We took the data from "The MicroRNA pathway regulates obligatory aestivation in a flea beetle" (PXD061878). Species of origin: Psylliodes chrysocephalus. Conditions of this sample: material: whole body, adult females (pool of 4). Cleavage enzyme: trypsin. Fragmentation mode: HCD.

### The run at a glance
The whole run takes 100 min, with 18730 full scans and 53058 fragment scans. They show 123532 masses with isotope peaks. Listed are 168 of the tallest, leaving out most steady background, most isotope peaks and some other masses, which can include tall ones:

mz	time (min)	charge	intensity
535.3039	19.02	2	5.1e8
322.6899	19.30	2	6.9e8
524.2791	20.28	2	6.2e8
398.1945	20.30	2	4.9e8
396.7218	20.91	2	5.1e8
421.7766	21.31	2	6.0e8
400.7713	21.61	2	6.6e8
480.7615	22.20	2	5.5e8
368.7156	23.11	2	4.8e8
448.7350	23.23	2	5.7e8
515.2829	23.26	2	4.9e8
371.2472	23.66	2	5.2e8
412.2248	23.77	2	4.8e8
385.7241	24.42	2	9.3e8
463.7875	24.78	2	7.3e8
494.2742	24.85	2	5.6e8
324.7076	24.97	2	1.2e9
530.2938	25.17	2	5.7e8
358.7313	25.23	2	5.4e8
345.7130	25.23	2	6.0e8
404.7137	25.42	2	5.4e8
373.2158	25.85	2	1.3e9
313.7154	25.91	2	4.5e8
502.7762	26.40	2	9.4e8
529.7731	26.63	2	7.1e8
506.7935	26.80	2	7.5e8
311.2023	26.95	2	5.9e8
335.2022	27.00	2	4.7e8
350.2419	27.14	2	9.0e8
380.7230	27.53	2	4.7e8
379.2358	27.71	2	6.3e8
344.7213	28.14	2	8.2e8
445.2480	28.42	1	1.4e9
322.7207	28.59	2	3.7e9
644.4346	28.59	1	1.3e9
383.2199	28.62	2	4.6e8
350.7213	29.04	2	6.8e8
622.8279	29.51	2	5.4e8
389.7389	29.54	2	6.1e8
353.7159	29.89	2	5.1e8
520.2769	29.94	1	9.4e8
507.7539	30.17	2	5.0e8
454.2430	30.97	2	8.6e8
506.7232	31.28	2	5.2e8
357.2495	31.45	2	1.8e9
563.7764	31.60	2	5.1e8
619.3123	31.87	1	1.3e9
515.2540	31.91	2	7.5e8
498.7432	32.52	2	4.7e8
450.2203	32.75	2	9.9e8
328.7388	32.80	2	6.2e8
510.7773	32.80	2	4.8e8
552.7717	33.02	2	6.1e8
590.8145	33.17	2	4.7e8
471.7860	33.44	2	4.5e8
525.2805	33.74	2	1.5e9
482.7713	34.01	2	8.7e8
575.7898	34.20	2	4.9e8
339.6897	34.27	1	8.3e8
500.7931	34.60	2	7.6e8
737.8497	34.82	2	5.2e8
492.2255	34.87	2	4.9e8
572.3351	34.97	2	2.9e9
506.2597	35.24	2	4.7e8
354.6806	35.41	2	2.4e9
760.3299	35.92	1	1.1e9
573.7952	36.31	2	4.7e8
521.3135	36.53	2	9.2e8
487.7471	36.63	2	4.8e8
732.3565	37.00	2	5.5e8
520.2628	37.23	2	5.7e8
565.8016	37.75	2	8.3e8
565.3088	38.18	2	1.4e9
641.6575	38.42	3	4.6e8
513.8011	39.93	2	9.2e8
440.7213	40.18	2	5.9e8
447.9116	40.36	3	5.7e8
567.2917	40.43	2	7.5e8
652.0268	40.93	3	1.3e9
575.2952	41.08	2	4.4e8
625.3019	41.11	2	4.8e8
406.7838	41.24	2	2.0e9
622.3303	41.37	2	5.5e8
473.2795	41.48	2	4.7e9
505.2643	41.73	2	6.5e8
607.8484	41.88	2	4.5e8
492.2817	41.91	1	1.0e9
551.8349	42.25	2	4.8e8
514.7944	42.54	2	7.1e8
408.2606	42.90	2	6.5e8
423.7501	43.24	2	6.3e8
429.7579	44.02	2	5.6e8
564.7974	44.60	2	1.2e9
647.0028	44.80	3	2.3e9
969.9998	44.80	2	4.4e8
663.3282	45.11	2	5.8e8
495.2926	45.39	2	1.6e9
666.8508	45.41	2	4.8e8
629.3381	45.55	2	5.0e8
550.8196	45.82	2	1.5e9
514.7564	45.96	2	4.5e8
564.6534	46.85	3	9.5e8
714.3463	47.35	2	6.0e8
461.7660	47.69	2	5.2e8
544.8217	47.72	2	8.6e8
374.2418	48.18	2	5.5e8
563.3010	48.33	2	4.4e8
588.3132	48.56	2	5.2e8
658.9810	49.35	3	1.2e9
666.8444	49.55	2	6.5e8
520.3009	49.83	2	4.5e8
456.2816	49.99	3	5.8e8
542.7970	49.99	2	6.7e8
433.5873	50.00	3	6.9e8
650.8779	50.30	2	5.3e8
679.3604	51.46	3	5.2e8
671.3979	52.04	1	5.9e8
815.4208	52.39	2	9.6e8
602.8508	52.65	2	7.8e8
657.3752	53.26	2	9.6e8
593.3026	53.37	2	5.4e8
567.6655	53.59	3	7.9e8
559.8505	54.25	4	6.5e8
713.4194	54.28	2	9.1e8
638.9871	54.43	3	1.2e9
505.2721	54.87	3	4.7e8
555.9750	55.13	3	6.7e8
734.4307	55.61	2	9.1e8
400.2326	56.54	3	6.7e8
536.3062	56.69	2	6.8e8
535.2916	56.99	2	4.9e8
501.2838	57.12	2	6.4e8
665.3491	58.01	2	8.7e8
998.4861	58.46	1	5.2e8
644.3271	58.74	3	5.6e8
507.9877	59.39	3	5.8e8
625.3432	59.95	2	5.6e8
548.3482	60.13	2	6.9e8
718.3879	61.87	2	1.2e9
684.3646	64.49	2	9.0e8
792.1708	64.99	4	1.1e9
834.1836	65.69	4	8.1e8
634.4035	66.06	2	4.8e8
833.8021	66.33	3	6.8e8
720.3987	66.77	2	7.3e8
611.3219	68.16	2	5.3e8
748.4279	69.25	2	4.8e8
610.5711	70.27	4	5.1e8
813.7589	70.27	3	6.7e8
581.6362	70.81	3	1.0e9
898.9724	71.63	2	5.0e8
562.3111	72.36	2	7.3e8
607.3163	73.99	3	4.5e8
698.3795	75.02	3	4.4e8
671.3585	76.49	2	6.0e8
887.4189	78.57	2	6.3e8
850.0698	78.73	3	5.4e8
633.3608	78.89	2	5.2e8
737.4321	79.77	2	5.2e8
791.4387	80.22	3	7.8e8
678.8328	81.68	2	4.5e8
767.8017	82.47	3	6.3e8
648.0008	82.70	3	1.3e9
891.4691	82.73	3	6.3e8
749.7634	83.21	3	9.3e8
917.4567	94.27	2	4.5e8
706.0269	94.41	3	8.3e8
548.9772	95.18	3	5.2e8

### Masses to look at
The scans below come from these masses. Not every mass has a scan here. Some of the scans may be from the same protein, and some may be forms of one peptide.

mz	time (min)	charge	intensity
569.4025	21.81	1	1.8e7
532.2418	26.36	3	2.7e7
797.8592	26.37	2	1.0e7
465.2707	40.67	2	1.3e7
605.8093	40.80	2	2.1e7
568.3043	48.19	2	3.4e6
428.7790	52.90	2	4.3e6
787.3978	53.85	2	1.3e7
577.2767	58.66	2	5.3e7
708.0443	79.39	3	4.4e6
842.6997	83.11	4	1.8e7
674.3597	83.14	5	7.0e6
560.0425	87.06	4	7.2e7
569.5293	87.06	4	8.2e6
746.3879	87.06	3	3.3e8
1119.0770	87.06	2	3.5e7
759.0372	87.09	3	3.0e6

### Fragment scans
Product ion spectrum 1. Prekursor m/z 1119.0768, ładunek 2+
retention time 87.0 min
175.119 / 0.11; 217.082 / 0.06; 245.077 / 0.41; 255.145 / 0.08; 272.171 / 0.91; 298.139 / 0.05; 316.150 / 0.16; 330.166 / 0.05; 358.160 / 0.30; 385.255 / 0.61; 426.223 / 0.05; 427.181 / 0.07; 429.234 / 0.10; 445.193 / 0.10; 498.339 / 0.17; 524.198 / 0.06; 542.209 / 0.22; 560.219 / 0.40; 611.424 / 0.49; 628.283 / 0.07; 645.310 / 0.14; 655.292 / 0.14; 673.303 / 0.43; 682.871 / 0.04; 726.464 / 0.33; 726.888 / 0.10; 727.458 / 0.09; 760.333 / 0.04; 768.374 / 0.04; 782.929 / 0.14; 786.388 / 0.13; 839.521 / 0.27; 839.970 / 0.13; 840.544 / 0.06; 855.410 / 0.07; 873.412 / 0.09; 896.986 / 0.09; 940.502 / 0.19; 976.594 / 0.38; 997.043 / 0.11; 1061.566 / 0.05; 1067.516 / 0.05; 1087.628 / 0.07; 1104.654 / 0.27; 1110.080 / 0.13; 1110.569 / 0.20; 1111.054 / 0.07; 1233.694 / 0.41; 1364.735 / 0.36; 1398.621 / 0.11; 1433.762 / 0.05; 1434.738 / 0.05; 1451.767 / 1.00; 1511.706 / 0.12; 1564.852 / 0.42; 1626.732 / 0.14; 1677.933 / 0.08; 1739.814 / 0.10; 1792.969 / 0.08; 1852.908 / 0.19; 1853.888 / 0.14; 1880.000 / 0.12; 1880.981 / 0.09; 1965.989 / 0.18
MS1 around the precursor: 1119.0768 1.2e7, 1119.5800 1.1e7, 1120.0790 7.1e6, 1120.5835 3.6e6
Match: DEISDLLSMEQHIDLIIPR (99%)
Peak labels: 175.119 y(1), 217.082 a(2), 245.077 b(2), 255.145 y(2)-NH3, 272.171 y(2), 298.139 int(ISD-H2O), 316.150 int(ISD), 330.166 a(3), 358.160 b(3), 385.255 y(3), 427.181 b(4)-H2O, 429.234 int(ISDL), 445.193 b(4), 498.339 y(4), 542.209 b(5)-H2O, 560.219 b(5), 611.424 y(5), 645.310 a(6), 655.292 b(6)-H2O, 673.303 b(6), 682.871 y(11)++, 768.374 b(7)-H2O, 782.929 y(13)++, 786.388 b(7), 855.410 b(8)-H2O, 873.412 b(8), 896.986 y(15)++, 940.502 y(16)++, 976.594 y(8), 997.043 y(17)++, 1061.566 y(18)++, 1087.628 y(9)-NH3, 1104.654 y(9), 1110.080 precursor-H2O++, 1110.569 precursor-NH3++, 1233.694 y(10), 1364.735 y(11), 1398.621 b(12), 1433.762 y(12)-H2O, 1434.738 y(12)-NH3, 1451.767 y(12), 1511.706 b(13), 1564.852 y(13), 1626.732 b(14), 1677.933 y(14), 1739.814 b(15), 1792.969 y(15), 1852.908 b(16), 1880.000 y(16), 1965.989 b(17)

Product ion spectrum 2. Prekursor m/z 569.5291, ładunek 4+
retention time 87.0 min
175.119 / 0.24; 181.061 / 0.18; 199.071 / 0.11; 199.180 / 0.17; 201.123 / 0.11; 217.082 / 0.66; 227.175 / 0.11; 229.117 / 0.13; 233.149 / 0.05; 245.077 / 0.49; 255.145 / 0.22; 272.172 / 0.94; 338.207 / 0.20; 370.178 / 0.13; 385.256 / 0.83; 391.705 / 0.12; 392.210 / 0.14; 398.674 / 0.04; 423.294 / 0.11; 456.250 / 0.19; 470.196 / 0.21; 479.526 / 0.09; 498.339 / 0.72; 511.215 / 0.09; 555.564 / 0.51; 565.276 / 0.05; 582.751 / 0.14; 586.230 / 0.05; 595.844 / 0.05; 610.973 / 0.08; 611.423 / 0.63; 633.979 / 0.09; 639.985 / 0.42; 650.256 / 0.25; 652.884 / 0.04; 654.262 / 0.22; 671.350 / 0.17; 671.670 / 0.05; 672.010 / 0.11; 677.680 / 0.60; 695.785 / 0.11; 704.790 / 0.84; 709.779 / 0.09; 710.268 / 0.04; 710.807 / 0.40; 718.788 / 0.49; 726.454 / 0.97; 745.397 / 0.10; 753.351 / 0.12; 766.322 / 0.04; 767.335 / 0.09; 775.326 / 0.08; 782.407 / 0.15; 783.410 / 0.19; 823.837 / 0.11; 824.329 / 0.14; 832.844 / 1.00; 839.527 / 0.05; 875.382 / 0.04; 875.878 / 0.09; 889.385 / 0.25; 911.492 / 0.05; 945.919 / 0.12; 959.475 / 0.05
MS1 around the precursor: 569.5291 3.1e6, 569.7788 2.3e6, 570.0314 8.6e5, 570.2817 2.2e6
Relative to scan 1, this peptide measures about 37.95 Da heavier. Shared peaks include scan 1's b(2), y(1), y(2), y(3), y(4) and y(5). Shifted by that mass, divided by the ion's charge: that scan's b(7) to 824.329, y(16)++ to 959.475.
Match: DEISDLLSMEQHIDLIIPR plus a calcium ion in place of two protons (+37.947 Da), site not determined (90%)
Peak labels: 175.119 y(1), 199.180 int(LL-CO), 201.123 int(IS), 217.082 a(2), 227.175 int(LL), 229.117 int(ID), 245.077 b(2), 255.145 y(2)-NH3, 272.172 y(2), 385.256 y(3), 498.339 y(4), 565.276 precursor-NH3++++, 610.973 y(15)+++, 611.423 y(5), 639.985 y(16)+++, 677.680 y(17)+++, 709.779 b(12)-H2O++, 710.268 b(12)-NH3++, 718.788 b(12)++, 726.454 y(6), 766.322 b(13)-H2O++, 775.326 b(13)++, 823.837 b(14)-H2O++, 824.329 b(7), 832.844 b(14)++, 839.527 y(7), 889.385 b(15)++, 945.919 b(16)++, 959.475 y(16)++

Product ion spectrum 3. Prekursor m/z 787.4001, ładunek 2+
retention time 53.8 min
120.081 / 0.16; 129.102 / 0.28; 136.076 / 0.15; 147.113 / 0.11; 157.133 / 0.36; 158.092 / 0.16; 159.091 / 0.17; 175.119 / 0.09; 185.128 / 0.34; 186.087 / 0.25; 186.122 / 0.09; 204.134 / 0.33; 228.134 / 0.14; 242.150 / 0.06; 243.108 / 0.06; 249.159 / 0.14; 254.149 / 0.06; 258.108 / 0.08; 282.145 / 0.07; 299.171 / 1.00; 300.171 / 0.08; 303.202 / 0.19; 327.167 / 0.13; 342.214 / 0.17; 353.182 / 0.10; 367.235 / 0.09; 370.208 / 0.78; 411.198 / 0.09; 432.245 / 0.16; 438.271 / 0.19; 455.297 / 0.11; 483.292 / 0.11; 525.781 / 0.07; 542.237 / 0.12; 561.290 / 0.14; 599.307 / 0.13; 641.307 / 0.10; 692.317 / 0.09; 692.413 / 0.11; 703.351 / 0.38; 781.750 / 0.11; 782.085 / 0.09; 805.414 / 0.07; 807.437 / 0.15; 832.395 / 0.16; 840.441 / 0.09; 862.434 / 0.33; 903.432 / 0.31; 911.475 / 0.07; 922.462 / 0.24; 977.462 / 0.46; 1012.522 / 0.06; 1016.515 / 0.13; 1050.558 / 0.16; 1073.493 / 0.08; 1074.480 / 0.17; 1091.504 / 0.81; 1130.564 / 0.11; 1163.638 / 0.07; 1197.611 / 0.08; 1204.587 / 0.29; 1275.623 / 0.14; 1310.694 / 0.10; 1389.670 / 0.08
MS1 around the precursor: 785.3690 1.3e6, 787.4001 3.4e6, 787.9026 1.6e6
Match: no peptide assigned

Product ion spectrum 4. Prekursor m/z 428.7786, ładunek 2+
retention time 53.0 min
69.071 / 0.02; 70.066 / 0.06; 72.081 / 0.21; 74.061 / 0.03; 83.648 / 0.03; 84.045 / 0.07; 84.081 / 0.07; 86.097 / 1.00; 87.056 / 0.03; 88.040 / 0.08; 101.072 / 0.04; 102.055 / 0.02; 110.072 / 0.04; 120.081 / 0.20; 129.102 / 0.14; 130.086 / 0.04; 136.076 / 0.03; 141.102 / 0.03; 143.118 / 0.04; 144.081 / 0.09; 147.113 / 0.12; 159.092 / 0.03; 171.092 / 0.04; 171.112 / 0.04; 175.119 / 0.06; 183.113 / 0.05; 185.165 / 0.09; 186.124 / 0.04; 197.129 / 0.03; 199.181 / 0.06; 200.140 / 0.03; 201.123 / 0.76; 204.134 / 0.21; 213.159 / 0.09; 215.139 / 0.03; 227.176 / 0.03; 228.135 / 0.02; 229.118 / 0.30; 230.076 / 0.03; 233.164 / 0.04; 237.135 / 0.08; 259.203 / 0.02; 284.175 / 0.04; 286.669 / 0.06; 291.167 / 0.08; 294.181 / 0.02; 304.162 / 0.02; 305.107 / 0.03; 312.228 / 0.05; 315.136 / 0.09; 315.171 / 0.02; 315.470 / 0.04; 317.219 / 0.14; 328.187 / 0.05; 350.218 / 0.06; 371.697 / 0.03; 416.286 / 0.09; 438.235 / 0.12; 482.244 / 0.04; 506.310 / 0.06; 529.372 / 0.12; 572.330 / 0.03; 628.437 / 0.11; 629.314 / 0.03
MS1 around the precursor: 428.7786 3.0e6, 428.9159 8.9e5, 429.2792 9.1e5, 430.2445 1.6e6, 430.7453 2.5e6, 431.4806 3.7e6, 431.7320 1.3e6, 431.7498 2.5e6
Match: DLVIVLGK (99%)
Peak labels: 72.081 immonium V, 84.081 immonium K-NH3, 86.097 immonium L/I, 88.040 a(1), 129.102 y(1)-H2O, 130.086 y(1)-NH3, 143.118 int(LG-CO), 147.113 y(1), 171.112 int(LG), 185.165 int(LV-CO), 186.124 y(2)-H2O, 201.123 a(2), 204.134 y(2), 213.159 int(LV), 229.118 b(2), 312.228 int(VIV), 317.219 y(3), 328.187 b(3), 416.286 y(4), 529.372 y(5), 628.437 y(6)
Probably mixed in: VHLVGIDIFSGK, 3+, precursor 428.92. Ions: 237.135 b(2), 291.167 y(3), 350.218 b(3), 438.235 y(4), 506.310 b(5)

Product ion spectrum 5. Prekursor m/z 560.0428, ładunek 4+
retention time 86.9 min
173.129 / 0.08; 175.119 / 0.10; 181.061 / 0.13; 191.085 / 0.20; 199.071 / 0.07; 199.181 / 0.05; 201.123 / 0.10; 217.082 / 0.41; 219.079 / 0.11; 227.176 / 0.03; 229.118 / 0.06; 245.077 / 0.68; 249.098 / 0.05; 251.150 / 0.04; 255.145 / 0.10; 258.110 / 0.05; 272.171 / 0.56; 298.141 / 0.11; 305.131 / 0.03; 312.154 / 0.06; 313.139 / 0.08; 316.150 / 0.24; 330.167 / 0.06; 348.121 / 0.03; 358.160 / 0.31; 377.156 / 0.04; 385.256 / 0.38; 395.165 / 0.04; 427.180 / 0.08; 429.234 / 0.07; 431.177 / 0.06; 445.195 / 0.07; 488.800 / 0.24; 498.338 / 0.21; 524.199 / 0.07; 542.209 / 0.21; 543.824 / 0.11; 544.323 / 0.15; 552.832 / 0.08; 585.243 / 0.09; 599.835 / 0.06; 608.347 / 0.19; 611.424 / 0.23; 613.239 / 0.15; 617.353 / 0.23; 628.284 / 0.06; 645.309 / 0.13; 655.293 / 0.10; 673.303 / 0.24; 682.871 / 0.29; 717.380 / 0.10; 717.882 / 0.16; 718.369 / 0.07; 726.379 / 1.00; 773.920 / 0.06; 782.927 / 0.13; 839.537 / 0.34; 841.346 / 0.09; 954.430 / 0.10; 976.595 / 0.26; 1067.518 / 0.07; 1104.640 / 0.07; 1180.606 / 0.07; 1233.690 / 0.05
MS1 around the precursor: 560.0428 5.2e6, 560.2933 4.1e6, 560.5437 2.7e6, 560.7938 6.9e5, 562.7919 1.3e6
The same neutral mass as scan 1, in a different charge state and at about the same time. Shared peaks include that scan's y(3), y(4), y(5), y(8), y(9), y(10), y(11)++ and y(13)++.
Match: DEISDLLSMEQHIDLIIPR (99%)
Peak labels: 173.129 int(IS-CO), 175.119 y(1), 191.085 int(SM-CO), 199.181 int(LL-CO), 201.123 int(IS), 217.082 a(2), 219.079 int(SM), 227.176 int(LL), 229.118 int(DL), 245.077 b(2), 251.150 int(HI), 255.145 y(2)-NH3, 258.110 int(EQ), 272.171 y(2), 298.141 int(ISD-H2O), 316.150 int(ISD), 330.167 a(3), 348.121 int(SME), 358.160 b(3), 377.156 int(EQH-H2O), 385.256 y(3), 395.165 int(EQH), 427.180 b(4)-H2O, 429.234 int(ISDL), 445.195 b(4), 488.800 y(8)++, 498.338 y(4), 542.209 b(5)-H2O, 543.824 y(9)-H2O++, 544.323 y(9)-H2O++ M+1, 552.832 y(9)++, 608.347 y(10)-H2O++, 611.424 y(5), 617.353 y(10)++, 645.309 a(6), 655.293 b(6)-H2O, 673.303 b(6), 682.871 y(11)++, 717.380 y(12)-H2O++, 717.882 y(12)-NH3++, 773.920 y(13)-H2O++, 782.927 y(13)++, 839.537 y(7), 976.595 y(8), 1104.640 y(9), 1233.690 y(10)

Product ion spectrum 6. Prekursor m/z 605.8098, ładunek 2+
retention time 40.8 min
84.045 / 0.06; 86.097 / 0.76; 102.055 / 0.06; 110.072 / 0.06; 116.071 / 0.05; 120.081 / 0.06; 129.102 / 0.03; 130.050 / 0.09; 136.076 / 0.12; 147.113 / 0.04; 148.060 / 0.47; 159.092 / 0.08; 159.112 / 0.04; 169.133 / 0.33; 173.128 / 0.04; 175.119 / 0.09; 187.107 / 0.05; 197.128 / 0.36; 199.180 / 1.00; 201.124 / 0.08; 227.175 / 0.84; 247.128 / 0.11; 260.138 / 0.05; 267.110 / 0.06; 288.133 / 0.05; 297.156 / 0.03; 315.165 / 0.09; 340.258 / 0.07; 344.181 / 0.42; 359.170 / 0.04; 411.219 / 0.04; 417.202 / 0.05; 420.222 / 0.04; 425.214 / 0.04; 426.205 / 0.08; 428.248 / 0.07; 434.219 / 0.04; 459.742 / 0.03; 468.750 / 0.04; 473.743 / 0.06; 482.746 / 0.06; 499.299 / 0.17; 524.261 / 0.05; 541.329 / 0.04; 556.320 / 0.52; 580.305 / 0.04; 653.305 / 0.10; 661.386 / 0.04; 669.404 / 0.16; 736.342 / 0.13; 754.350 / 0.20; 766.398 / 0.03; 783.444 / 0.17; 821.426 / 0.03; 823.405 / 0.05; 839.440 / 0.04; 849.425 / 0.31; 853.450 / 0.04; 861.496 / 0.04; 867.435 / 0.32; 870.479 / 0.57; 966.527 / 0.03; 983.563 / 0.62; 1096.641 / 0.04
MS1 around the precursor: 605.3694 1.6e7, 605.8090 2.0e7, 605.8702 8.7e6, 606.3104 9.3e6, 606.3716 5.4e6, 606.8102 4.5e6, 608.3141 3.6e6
Match: TWVHETLPVE (99%)
Peak labels: 84.045 immonium E-H2O, 86.097 immonium L/I, 102.055 immonium E, 110.072 immonium H, 130.050 y(1)-H2O, 148.060 y(1), 159.092 immonium W, 247.128 y(2), 260.138 a(2), 288.133 b(2), 344.181 y(3), 425.214 b(7)-H2O++, 434.219 b(7)++, 473.743 b(8)-H2O++, 482.746 b(8)++, 524.261 b(4), 653.305 b(5), 736.342 b(6)-H2O, 754.350 b(6), 839.440 a(7), 849.425 b(7)-H2O, 867.435 b(7)
Probably mixed in: IIISNLGPQVR, 2+, precursor 605.37. Ions: 175.119 y(1), 227.175 b(2), 340.258 b(3), 499.299 y(4), 556.320 y(5), 669.404 y(6), 783.444 y(7), 870.479 y(8), 983.563 y(9), 1096.641 y(10)

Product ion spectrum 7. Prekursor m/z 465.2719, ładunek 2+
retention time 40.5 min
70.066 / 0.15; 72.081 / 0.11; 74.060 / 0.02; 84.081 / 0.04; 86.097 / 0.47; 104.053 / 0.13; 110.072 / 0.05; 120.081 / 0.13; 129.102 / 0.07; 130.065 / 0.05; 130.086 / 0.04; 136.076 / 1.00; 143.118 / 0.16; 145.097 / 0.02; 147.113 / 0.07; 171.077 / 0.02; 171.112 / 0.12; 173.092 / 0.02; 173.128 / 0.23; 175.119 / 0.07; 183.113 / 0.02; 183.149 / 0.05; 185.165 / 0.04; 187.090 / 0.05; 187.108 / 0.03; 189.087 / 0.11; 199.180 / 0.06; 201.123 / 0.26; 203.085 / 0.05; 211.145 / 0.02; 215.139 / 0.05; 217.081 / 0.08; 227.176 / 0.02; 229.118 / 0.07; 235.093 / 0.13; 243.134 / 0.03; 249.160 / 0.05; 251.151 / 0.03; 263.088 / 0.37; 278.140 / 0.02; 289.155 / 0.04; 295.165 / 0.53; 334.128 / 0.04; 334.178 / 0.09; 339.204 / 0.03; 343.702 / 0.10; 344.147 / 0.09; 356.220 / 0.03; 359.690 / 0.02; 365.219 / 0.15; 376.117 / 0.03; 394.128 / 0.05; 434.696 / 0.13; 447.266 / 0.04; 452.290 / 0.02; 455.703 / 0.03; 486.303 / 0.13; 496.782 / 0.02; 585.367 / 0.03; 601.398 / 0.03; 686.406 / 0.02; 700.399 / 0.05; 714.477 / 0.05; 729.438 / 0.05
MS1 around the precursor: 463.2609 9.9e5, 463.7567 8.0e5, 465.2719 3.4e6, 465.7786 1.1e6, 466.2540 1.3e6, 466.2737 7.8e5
Match: none found

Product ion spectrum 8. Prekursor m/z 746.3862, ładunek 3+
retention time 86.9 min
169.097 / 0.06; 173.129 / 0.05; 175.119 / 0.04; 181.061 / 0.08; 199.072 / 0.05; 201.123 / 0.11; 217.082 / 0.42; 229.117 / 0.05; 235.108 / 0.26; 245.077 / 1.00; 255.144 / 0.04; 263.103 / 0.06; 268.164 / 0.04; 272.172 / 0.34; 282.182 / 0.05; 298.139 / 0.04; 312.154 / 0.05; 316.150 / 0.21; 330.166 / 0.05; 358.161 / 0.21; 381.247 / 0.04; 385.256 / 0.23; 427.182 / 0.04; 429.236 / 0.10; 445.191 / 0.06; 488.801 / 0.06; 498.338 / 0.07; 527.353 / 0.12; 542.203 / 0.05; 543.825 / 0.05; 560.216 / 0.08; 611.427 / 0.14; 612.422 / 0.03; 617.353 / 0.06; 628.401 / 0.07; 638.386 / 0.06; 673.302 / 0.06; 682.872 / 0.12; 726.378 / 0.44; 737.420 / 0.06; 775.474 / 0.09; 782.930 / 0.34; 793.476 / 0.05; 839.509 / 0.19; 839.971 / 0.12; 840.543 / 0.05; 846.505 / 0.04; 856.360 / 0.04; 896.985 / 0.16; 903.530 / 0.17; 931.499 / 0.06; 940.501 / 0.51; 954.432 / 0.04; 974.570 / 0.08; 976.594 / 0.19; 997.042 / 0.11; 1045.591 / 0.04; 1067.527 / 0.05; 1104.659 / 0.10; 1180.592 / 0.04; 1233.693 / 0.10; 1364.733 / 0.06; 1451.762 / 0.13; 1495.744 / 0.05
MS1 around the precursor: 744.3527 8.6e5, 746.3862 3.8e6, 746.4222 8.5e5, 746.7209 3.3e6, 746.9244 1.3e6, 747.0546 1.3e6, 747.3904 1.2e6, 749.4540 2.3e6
The same neutral mass as scan 1, at another charge and at about the same time. Recurring here: that scan's y(10), y(11), y(11)++, y(12), y(13)++, y(15)++, y(16)++ and y(17)++.
Match: DEISDLLSMEQHIDLIIPR (99%)
Peak labels: 173.129 int(IS-CO), 175.119 y(1), 201.123 int(IS), 217.082 a(2), 229.117 int(DL), 245.077 b(2), 255.144 y(2)-NH3, 272.172 y(2), 298.139 int(ISD-H2O), 316.150 int(ISD), 330.166 a(3), 358.161 b(3), 385.256 y(3), 427.182 b(4)-H2O, 429.236 int(ISDL), 445.191 b(4), 488.801 y(8)++, 498.338 y(4), 542.203 b(5)-H2O, 543.825 y(9)-H2O++, 560.216 b(5), 611.427 y(5), 617.353 y(10)++, 673.302 b(6), 682.872 y(11)++, 782.930 y(13)++, 896.985 y(15)++, 931.499 y(16)-H2O++, 940.501 y(16)++, 976.594 y(8), 997.042 y(17)++, 1104.659 y(9), 1233.693 y(10), 1364.733 y(11), 1451.762 y(12)

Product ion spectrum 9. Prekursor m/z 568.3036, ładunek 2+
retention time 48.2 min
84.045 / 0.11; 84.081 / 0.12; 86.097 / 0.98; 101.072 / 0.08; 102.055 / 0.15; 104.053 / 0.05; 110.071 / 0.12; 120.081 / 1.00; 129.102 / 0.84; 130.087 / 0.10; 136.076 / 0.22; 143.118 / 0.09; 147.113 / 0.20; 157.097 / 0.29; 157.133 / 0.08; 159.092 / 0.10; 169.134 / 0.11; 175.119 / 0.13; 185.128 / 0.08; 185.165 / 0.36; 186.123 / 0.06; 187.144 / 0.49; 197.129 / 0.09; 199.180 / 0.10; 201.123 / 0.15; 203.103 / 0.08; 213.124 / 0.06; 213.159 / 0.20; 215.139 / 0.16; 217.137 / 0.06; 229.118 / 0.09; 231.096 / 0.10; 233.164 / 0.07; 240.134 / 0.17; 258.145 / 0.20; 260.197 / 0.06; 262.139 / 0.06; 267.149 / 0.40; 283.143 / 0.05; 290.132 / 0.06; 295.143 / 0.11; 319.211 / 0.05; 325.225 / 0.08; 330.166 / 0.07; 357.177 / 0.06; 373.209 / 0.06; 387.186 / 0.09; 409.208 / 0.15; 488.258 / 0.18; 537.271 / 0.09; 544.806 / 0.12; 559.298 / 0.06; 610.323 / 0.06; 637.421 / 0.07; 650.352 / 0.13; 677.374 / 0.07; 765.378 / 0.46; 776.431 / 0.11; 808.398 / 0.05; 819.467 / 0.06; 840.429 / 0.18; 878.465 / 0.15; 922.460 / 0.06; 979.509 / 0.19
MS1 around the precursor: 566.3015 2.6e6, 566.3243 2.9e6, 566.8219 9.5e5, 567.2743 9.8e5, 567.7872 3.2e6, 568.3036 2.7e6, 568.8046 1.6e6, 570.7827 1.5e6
Match: GVTIDLQFDK (99%)
Peak labels: 84.045 immonium Q-NH3, 84.081 immonium K-NH3, 86.097 immonium L/I, 101.072 immonium Q, 120.081 immonium F, 129.102 a(2), 130.087 y(1)-NH3, 147.113 y(1), 157.097 b(2), 187.144 int(TI-CO), 197.129 int(TI-H2O), 201.123 int(VT), 215.139 int(TI), 229.118 int(ID), 240.134 b(3)-H2O, 258.145 b(3), 262.139 y(2), 330.166 int(TID), 357.177 int(DLQ), 409.208 y(3), 537.271 y(4), 559.298 precursor-H2O++, 650.352 y(5), 765.378 y(6), 878.465 y(7), 979.509 y(8)

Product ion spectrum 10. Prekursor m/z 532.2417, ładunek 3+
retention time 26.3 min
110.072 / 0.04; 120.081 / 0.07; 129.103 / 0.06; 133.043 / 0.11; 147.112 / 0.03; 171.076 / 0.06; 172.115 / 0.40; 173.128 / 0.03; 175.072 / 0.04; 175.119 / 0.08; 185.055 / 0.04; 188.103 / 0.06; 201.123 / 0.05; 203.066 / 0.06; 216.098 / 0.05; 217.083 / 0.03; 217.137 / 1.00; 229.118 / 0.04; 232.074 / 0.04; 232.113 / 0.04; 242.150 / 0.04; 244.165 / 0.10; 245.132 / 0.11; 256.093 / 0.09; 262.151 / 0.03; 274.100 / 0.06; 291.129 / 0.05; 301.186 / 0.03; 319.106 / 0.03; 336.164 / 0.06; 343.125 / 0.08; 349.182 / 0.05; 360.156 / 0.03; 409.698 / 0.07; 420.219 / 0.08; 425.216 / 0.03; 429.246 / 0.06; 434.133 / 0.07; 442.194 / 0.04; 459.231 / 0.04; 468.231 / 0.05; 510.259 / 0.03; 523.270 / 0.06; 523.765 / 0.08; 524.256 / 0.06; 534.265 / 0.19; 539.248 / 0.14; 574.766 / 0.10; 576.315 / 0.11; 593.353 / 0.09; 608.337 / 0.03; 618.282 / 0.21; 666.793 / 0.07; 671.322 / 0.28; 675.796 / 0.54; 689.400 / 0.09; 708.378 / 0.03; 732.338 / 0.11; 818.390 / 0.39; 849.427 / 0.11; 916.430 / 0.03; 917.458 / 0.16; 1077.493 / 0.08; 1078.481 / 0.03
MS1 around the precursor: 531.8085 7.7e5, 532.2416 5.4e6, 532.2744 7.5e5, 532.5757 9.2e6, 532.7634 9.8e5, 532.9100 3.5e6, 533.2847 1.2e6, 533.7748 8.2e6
Match: MIDSAC(+57.02)VFHNASSR (99%)
Peak labels: 110.072 immonium H, 120.081 immonium F, 133.043 immonium C(cam), 175.072 int(SS), 175.119 y(1), 185.055 int(DS-H2O), 201.123 int(ID-CO), 203.066 int(DS), 217.137 a(2), 229.118 int(ID), 232.074 int(AC(+57.02)), 245.132 b(2), 262.151 y(2), 319.106 int(SAC(+57.02)), 336.164 y(6)++, 349.182 y(3), 360.156 b(3), 409.698 y(7)++, 420.219 y(4), 434.133 int(DSAC(+57.02)), 459.231 y(8)++, 534.265 y(5), 539.248 y(9)++, 574.766 y(10)++, 618.282 y(11)++, 666.793 y(12)-H2O++, 671.322 y(6), 675.796 y(12)++, 732.338 y(13)++, 818.390 y(7), 917.458 y(8), 1077.493 y(9)

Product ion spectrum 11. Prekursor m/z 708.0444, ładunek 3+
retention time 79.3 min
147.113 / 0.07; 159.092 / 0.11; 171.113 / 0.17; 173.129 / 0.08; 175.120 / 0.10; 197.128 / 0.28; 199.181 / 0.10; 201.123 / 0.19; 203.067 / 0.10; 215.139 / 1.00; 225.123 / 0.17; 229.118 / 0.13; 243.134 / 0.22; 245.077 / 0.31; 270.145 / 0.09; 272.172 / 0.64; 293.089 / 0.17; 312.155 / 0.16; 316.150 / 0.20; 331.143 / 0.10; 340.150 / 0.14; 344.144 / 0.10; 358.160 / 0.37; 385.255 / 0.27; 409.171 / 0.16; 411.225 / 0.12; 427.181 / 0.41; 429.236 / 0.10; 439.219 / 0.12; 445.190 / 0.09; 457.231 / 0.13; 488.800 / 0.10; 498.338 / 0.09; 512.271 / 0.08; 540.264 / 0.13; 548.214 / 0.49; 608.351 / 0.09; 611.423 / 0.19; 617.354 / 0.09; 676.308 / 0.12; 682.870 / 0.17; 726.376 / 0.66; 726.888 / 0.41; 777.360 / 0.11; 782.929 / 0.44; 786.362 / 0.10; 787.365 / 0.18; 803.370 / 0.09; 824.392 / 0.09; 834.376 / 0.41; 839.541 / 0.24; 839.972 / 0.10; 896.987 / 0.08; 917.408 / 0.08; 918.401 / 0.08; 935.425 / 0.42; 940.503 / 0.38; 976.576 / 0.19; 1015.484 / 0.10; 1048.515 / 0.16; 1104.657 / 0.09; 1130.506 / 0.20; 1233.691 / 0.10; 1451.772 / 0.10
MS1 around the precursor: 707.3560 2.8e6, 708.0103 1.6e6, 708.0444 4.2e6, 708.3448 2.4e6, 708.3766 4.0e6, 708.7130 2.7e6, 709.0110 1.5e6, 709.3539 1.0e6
Relative to scan 8, this peptide measures about 115.03 Da lighter. Shared peaks include scan 8's y(9), y(10), y(10)++, y(11)++, y(12), y(13)++, y(15)++ and y(16)++. Moved by the same mass: scan 8's b(3) to 243.134 (b(2) here), b(5) to 445.190 (b(4) here).
Match: EISDLLSMEQHIDLIIPR (99%)
Peak labels: 173.129 int(IS-CO), 175.120 y(1), 201.123 int(IS), 203.067 int(SD), 215.139 a(2), 225.123 b(2)-H2O, 229.118 int(DL), 243.134 b(2), 272.172 y(2), 312.155 b(3)-H2O, 316.150 int(ISD), 385.255 y(3), 427.181 b(4)-H2O, 429.236 int(ISDL), 445.190 b(4), 488.800 y(8)++, 498.338 y(4), 540.264 b(5)-H2O, 608.351 y(10)-H2O++, 611.423 y(5), 617.354 y(10)++, 682.870 y(11)++, 726.376 y(12)++, 782.929 y(13)++, 839.541 y(7), 896.987 y(15)++, 940.503 y(16)++, 976.576 y(8), 1104.657 y(9), 1233.691 y(10), 1451.772 y(12)

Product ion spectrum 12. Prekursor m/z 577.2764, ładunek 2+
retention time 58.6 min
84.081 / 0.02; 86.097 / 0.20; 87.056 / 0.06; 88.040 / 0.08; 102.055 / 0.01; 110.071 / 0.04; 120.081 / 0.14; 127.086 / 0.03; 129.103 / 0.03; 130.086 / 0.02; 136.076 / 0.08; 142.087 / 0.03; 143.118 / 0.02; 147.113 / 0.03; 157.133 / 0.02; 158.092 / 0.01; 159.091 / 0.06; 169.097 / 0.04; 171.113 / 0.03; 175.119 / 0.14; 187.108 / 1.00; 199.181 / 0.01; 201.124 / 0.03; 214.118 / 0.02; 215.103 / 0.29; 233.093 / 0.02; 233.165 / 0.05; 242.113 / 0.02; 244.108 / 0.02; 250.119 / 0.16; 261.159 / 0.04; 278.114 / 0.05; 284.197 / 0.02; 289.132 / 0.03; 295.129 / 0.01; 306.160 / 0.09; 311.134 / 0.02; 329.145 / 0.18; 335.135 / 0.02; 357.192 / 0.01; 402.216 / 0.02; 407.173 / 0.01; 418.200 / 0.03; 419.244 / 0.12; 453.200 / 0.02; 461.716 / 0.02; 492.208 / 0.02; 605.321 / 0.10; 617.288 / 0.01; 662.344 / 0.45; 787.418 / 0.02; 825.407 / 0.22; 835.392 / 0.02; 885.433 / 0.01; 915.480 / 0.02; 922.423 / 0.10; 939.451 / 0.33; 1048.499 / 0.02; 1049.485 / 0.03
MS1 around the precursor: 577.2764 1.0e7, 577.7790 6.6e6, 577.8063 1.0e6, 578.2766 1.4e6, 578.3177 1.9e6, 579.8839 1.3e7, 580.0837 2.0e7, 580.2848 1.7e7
Match: DVNYGWLMR (99%)
Peak labels: 86.097 immonium L/I, 87.056 immonium N, 88.040 a(1), 136.076 immonium Y, 158.092 y(1)-NH3, 159.091 immonium W, 175.119 y(1), 187.108 a(2), 214.118 int(VN), 215.103 b(2), 244.108 int(GW), 250.119 int(NY-CO), 278.114 int(NY), 289.132 y(2)-NH3, 306.160 y(2), 311.134 b(3)-H2O, 329.145 b(3), 335.135 int(NYG), 357.192 int(GWL), 402.216 y(3)-NH3, 407.173 int(YGW), 419.244 y(3), 461.716 y(7)-NH3++, 492.208 b(4), 605.321 y(4), 662.344 y(5), 825.407 y(6), 922.423 y(7)-NH3, 939.451 y(7)

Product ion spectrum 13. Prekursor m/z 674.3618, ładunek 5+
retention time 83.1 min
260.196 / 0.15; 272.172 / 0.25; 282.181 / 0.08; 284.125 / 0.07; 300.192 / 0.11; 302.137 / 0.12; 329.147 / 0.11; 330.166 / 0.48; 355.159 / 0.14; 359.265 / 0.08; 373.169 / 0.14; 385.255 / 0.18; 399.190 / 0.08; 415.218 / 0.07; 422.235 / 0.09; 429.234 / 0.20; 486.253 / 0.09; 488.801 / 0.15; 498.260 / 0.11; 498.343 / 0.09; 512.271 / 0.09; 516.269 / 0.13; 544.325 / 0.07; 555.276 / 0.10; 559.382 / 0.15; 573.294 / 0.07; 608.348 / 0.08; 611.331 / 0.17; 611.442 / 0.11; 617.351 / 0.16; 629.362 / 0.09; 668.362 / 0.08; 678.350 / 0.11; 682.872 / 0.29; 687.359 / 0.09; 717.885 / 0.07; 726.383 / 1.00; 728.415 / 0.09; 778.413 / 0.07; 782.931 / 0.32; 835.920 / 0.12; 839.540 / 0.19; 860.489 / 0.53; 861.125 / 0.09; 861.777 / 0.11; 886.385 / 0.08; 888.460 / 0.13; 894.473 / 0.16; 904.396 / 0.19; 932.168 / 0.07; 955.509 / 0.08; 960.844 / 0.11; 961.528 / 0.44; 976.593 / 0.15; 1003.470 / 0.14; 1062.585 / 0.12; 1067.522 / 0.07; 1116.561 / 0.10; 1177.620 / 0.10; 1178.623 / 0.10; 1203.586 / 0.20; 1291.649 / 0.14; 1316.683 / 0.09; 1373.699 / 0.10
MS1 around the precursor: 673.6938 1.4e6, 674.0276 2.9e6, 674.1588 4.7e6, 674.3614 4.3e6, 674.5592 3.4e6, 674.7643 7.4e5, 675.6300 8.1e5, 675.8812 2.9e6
Match: AETAISLVSTRDEISDLLSMEQHIDLIIPR with an M+2 precursor (99%)
Peak labels: 272.172 y(2), 282.181 int(SLV-H2O), 284.125 b(3)-H2O, 300.192 int(SLV), 302.137 b(3), 330.166 int(EIS), 355.159 b(4)-H2O, 373.169 b(4), 385.255 y(3), 415.218 int(ETAI), 429.234 int(ISDL), 486.253 b(5), 488.801 y(8)++, 498.343 y(4), 544.325 y(9)-NH3++, 555.276 b(6)-H2O, 573.294 b(6), 608.348 y(10)-H2O++, 617.351 y(10)++, 668.362 b(7)-H2O, 678.350 b(13)-H2O++, 682.872 y(11)++, 687.359 b(13)++, 717.885 y(12)-NH3++, 726.383 y(12)++, 778.413 b(15)-H2O++, 782.931 y(13)++, 835.920 b(16)-H2O++, 839.540 y(7), 861.125 y(22)+++, 888.460 y(15)-NH3++, 955.509 b(10)-H2O, 960.844 y(25)+++, 976.593 y(8), 1373.699 b(13)

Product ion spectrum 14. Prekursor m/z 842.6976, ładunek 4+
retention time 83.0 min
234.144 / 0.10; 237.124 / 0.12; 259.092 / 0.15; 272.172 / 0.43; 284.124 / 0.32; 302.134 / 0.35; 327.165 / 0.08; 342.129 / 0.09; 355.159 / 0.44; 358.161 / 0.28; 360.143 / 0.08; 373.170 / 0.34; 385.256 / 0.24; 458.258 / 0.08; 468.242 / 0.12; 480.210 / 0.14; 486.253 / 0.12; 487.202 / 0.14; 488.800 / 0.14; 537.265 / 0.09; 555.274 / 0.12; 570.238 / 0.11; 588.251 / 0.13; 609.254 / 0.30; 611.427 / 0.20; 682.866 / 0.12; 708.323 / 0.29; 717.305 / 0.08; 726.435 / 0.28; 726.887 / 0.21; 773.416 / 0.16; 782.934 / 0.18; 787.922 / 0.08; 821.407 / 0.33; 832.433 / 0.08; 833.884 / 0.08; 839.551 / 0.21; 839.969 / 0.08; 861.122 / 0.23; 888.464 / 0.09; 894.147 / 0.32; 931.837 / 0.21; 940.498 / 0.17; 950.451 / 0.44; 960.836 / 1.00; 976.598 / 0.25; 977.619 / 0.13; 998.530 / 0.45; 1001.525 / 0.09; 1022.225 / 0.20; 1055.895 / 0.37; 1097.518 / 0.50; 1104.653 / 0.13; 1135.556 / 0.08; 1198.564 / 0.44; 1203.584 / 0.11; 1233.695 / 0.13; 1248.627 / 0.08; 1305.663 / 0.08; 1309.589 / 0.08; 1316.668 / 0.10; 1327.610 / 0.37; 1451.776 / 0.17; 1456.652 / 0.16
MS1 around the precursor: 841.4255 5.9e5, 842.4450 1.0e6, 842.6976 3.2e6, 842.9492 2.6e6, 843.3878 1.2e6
Match: AETAISLVSTRDEISDLLSMEQHIDLIIPR with an M+2 precursor (99%)
Peak labels: 272.172 y(2), 284.124 b(3)-H2O, 302.134 b(3), 355.159 b(4)-H2O, 358.161 int(DEI), 373.170 b(4), 385.256 y(3), 458.258 a(5), 468.242 b(5)-H2O, 486.253 b(5), 488.800 y(8)++, 555.274 b(6)-H2O, 611.427 y(5), 682.866 y(11)++, 782.934 y(13)++, 839.551 y(7), 861.122 y(22)+++, 888.464 y(15)-NH3++, 894.147 y(23)+++, 931.837 y(24)+++, 940.498 y(16)++, 960.836 y(25)+++, 976.598 y(8), 998.530 y(26)+++, 1001.525 b(19)++, 1022.225 y(27)+++, 1055.895 y(28)+++, 1104.653 y(9), 1233.695 y(10), 1451.776 y(12)

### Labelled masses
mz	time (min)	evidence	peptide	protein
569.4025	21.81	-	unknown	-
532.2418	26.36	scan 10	MIDSAC(+57.02)VFHNASSR	Uncharacterized protein (A0A9P0CKB1)
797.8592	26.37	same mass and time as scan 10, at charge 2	MIDSAC(+57.02)VFHNASSR	Uncharacterized protein (A0A9P0CKB1)
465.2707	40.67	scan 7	unknown	-
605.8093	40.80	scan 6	TWVHETLPVE	Uncharacterized protein (A0A9P0CKB1)
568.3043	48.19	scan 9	GVTIDLQFDK	Peptidase S1 domain-containing protein (A0A9P0CYT2)
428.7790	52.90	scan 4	DLVIVLGK	Peptidase S1 domain-containing protein (A0A9P0CYT2)
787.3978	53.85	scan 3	unknown	-
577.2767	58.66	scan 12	DVNYGWLMR	cob
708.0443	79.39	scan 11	EISDLLSMEQHIDLIIPR	Uncharacterized protein (A0A9P0CKB1)
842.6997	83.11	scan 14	AETAISLVSTRDEISDLLSMEQHIDLIIPR with an M+2 precursor	Uncharacterized protein (A0A9P0CKB1)
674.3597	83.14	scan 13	AETAISLVSTRDEISDLLSMEQHIDLIIPR with an M+2 precursor	Uncharacterized protein (A0A9P0CKB1)
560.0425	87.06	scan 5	DEISDLLSMEQHIDLIIPR	Uncharacterized protein (A0A9P0CKB1)
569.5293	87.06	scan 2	DEISDLLSMEQHIDLIIPR with a calcium ion in place of two protons (+37.947 Da) (unlocalised)	Uncharacterized protein (A0A9P0CKB1)
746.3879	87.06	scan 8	DEISDLLSMEQHIDLIIPR	Uncharacterized protein (A0A9P0CKB1)
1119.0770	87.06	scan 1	DEISDLLSMEQHIDLIIPR	Uncharacterized protein (A0A9P0CKB1)
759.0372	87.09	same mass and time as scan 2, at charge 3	DEISDLLSMEQHIDLIIPR, carrying a calcium ion in place of two protons (+37.947 Da) at an undetermined site	Uncharacterized protein (A0A9P0CKB1)

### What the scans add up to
- Scans 1, 2, 5, 6, 8, 10, 11, 13 and 14: 5 peptides of Uncharacterized protein (PSYICH_LOCUS665, A0A9P0CKB1). These scans cover residues 522-551, 584-597 and 652-661 of its 661 residues.
- Scans 4 and 9: 2 peptides of Peptidase S1 domain-containing protein (PSYICH_LOCUS12384, A0A9P0CYT2). These scans cover residues 55-64 and 226-233 of its 423 residues.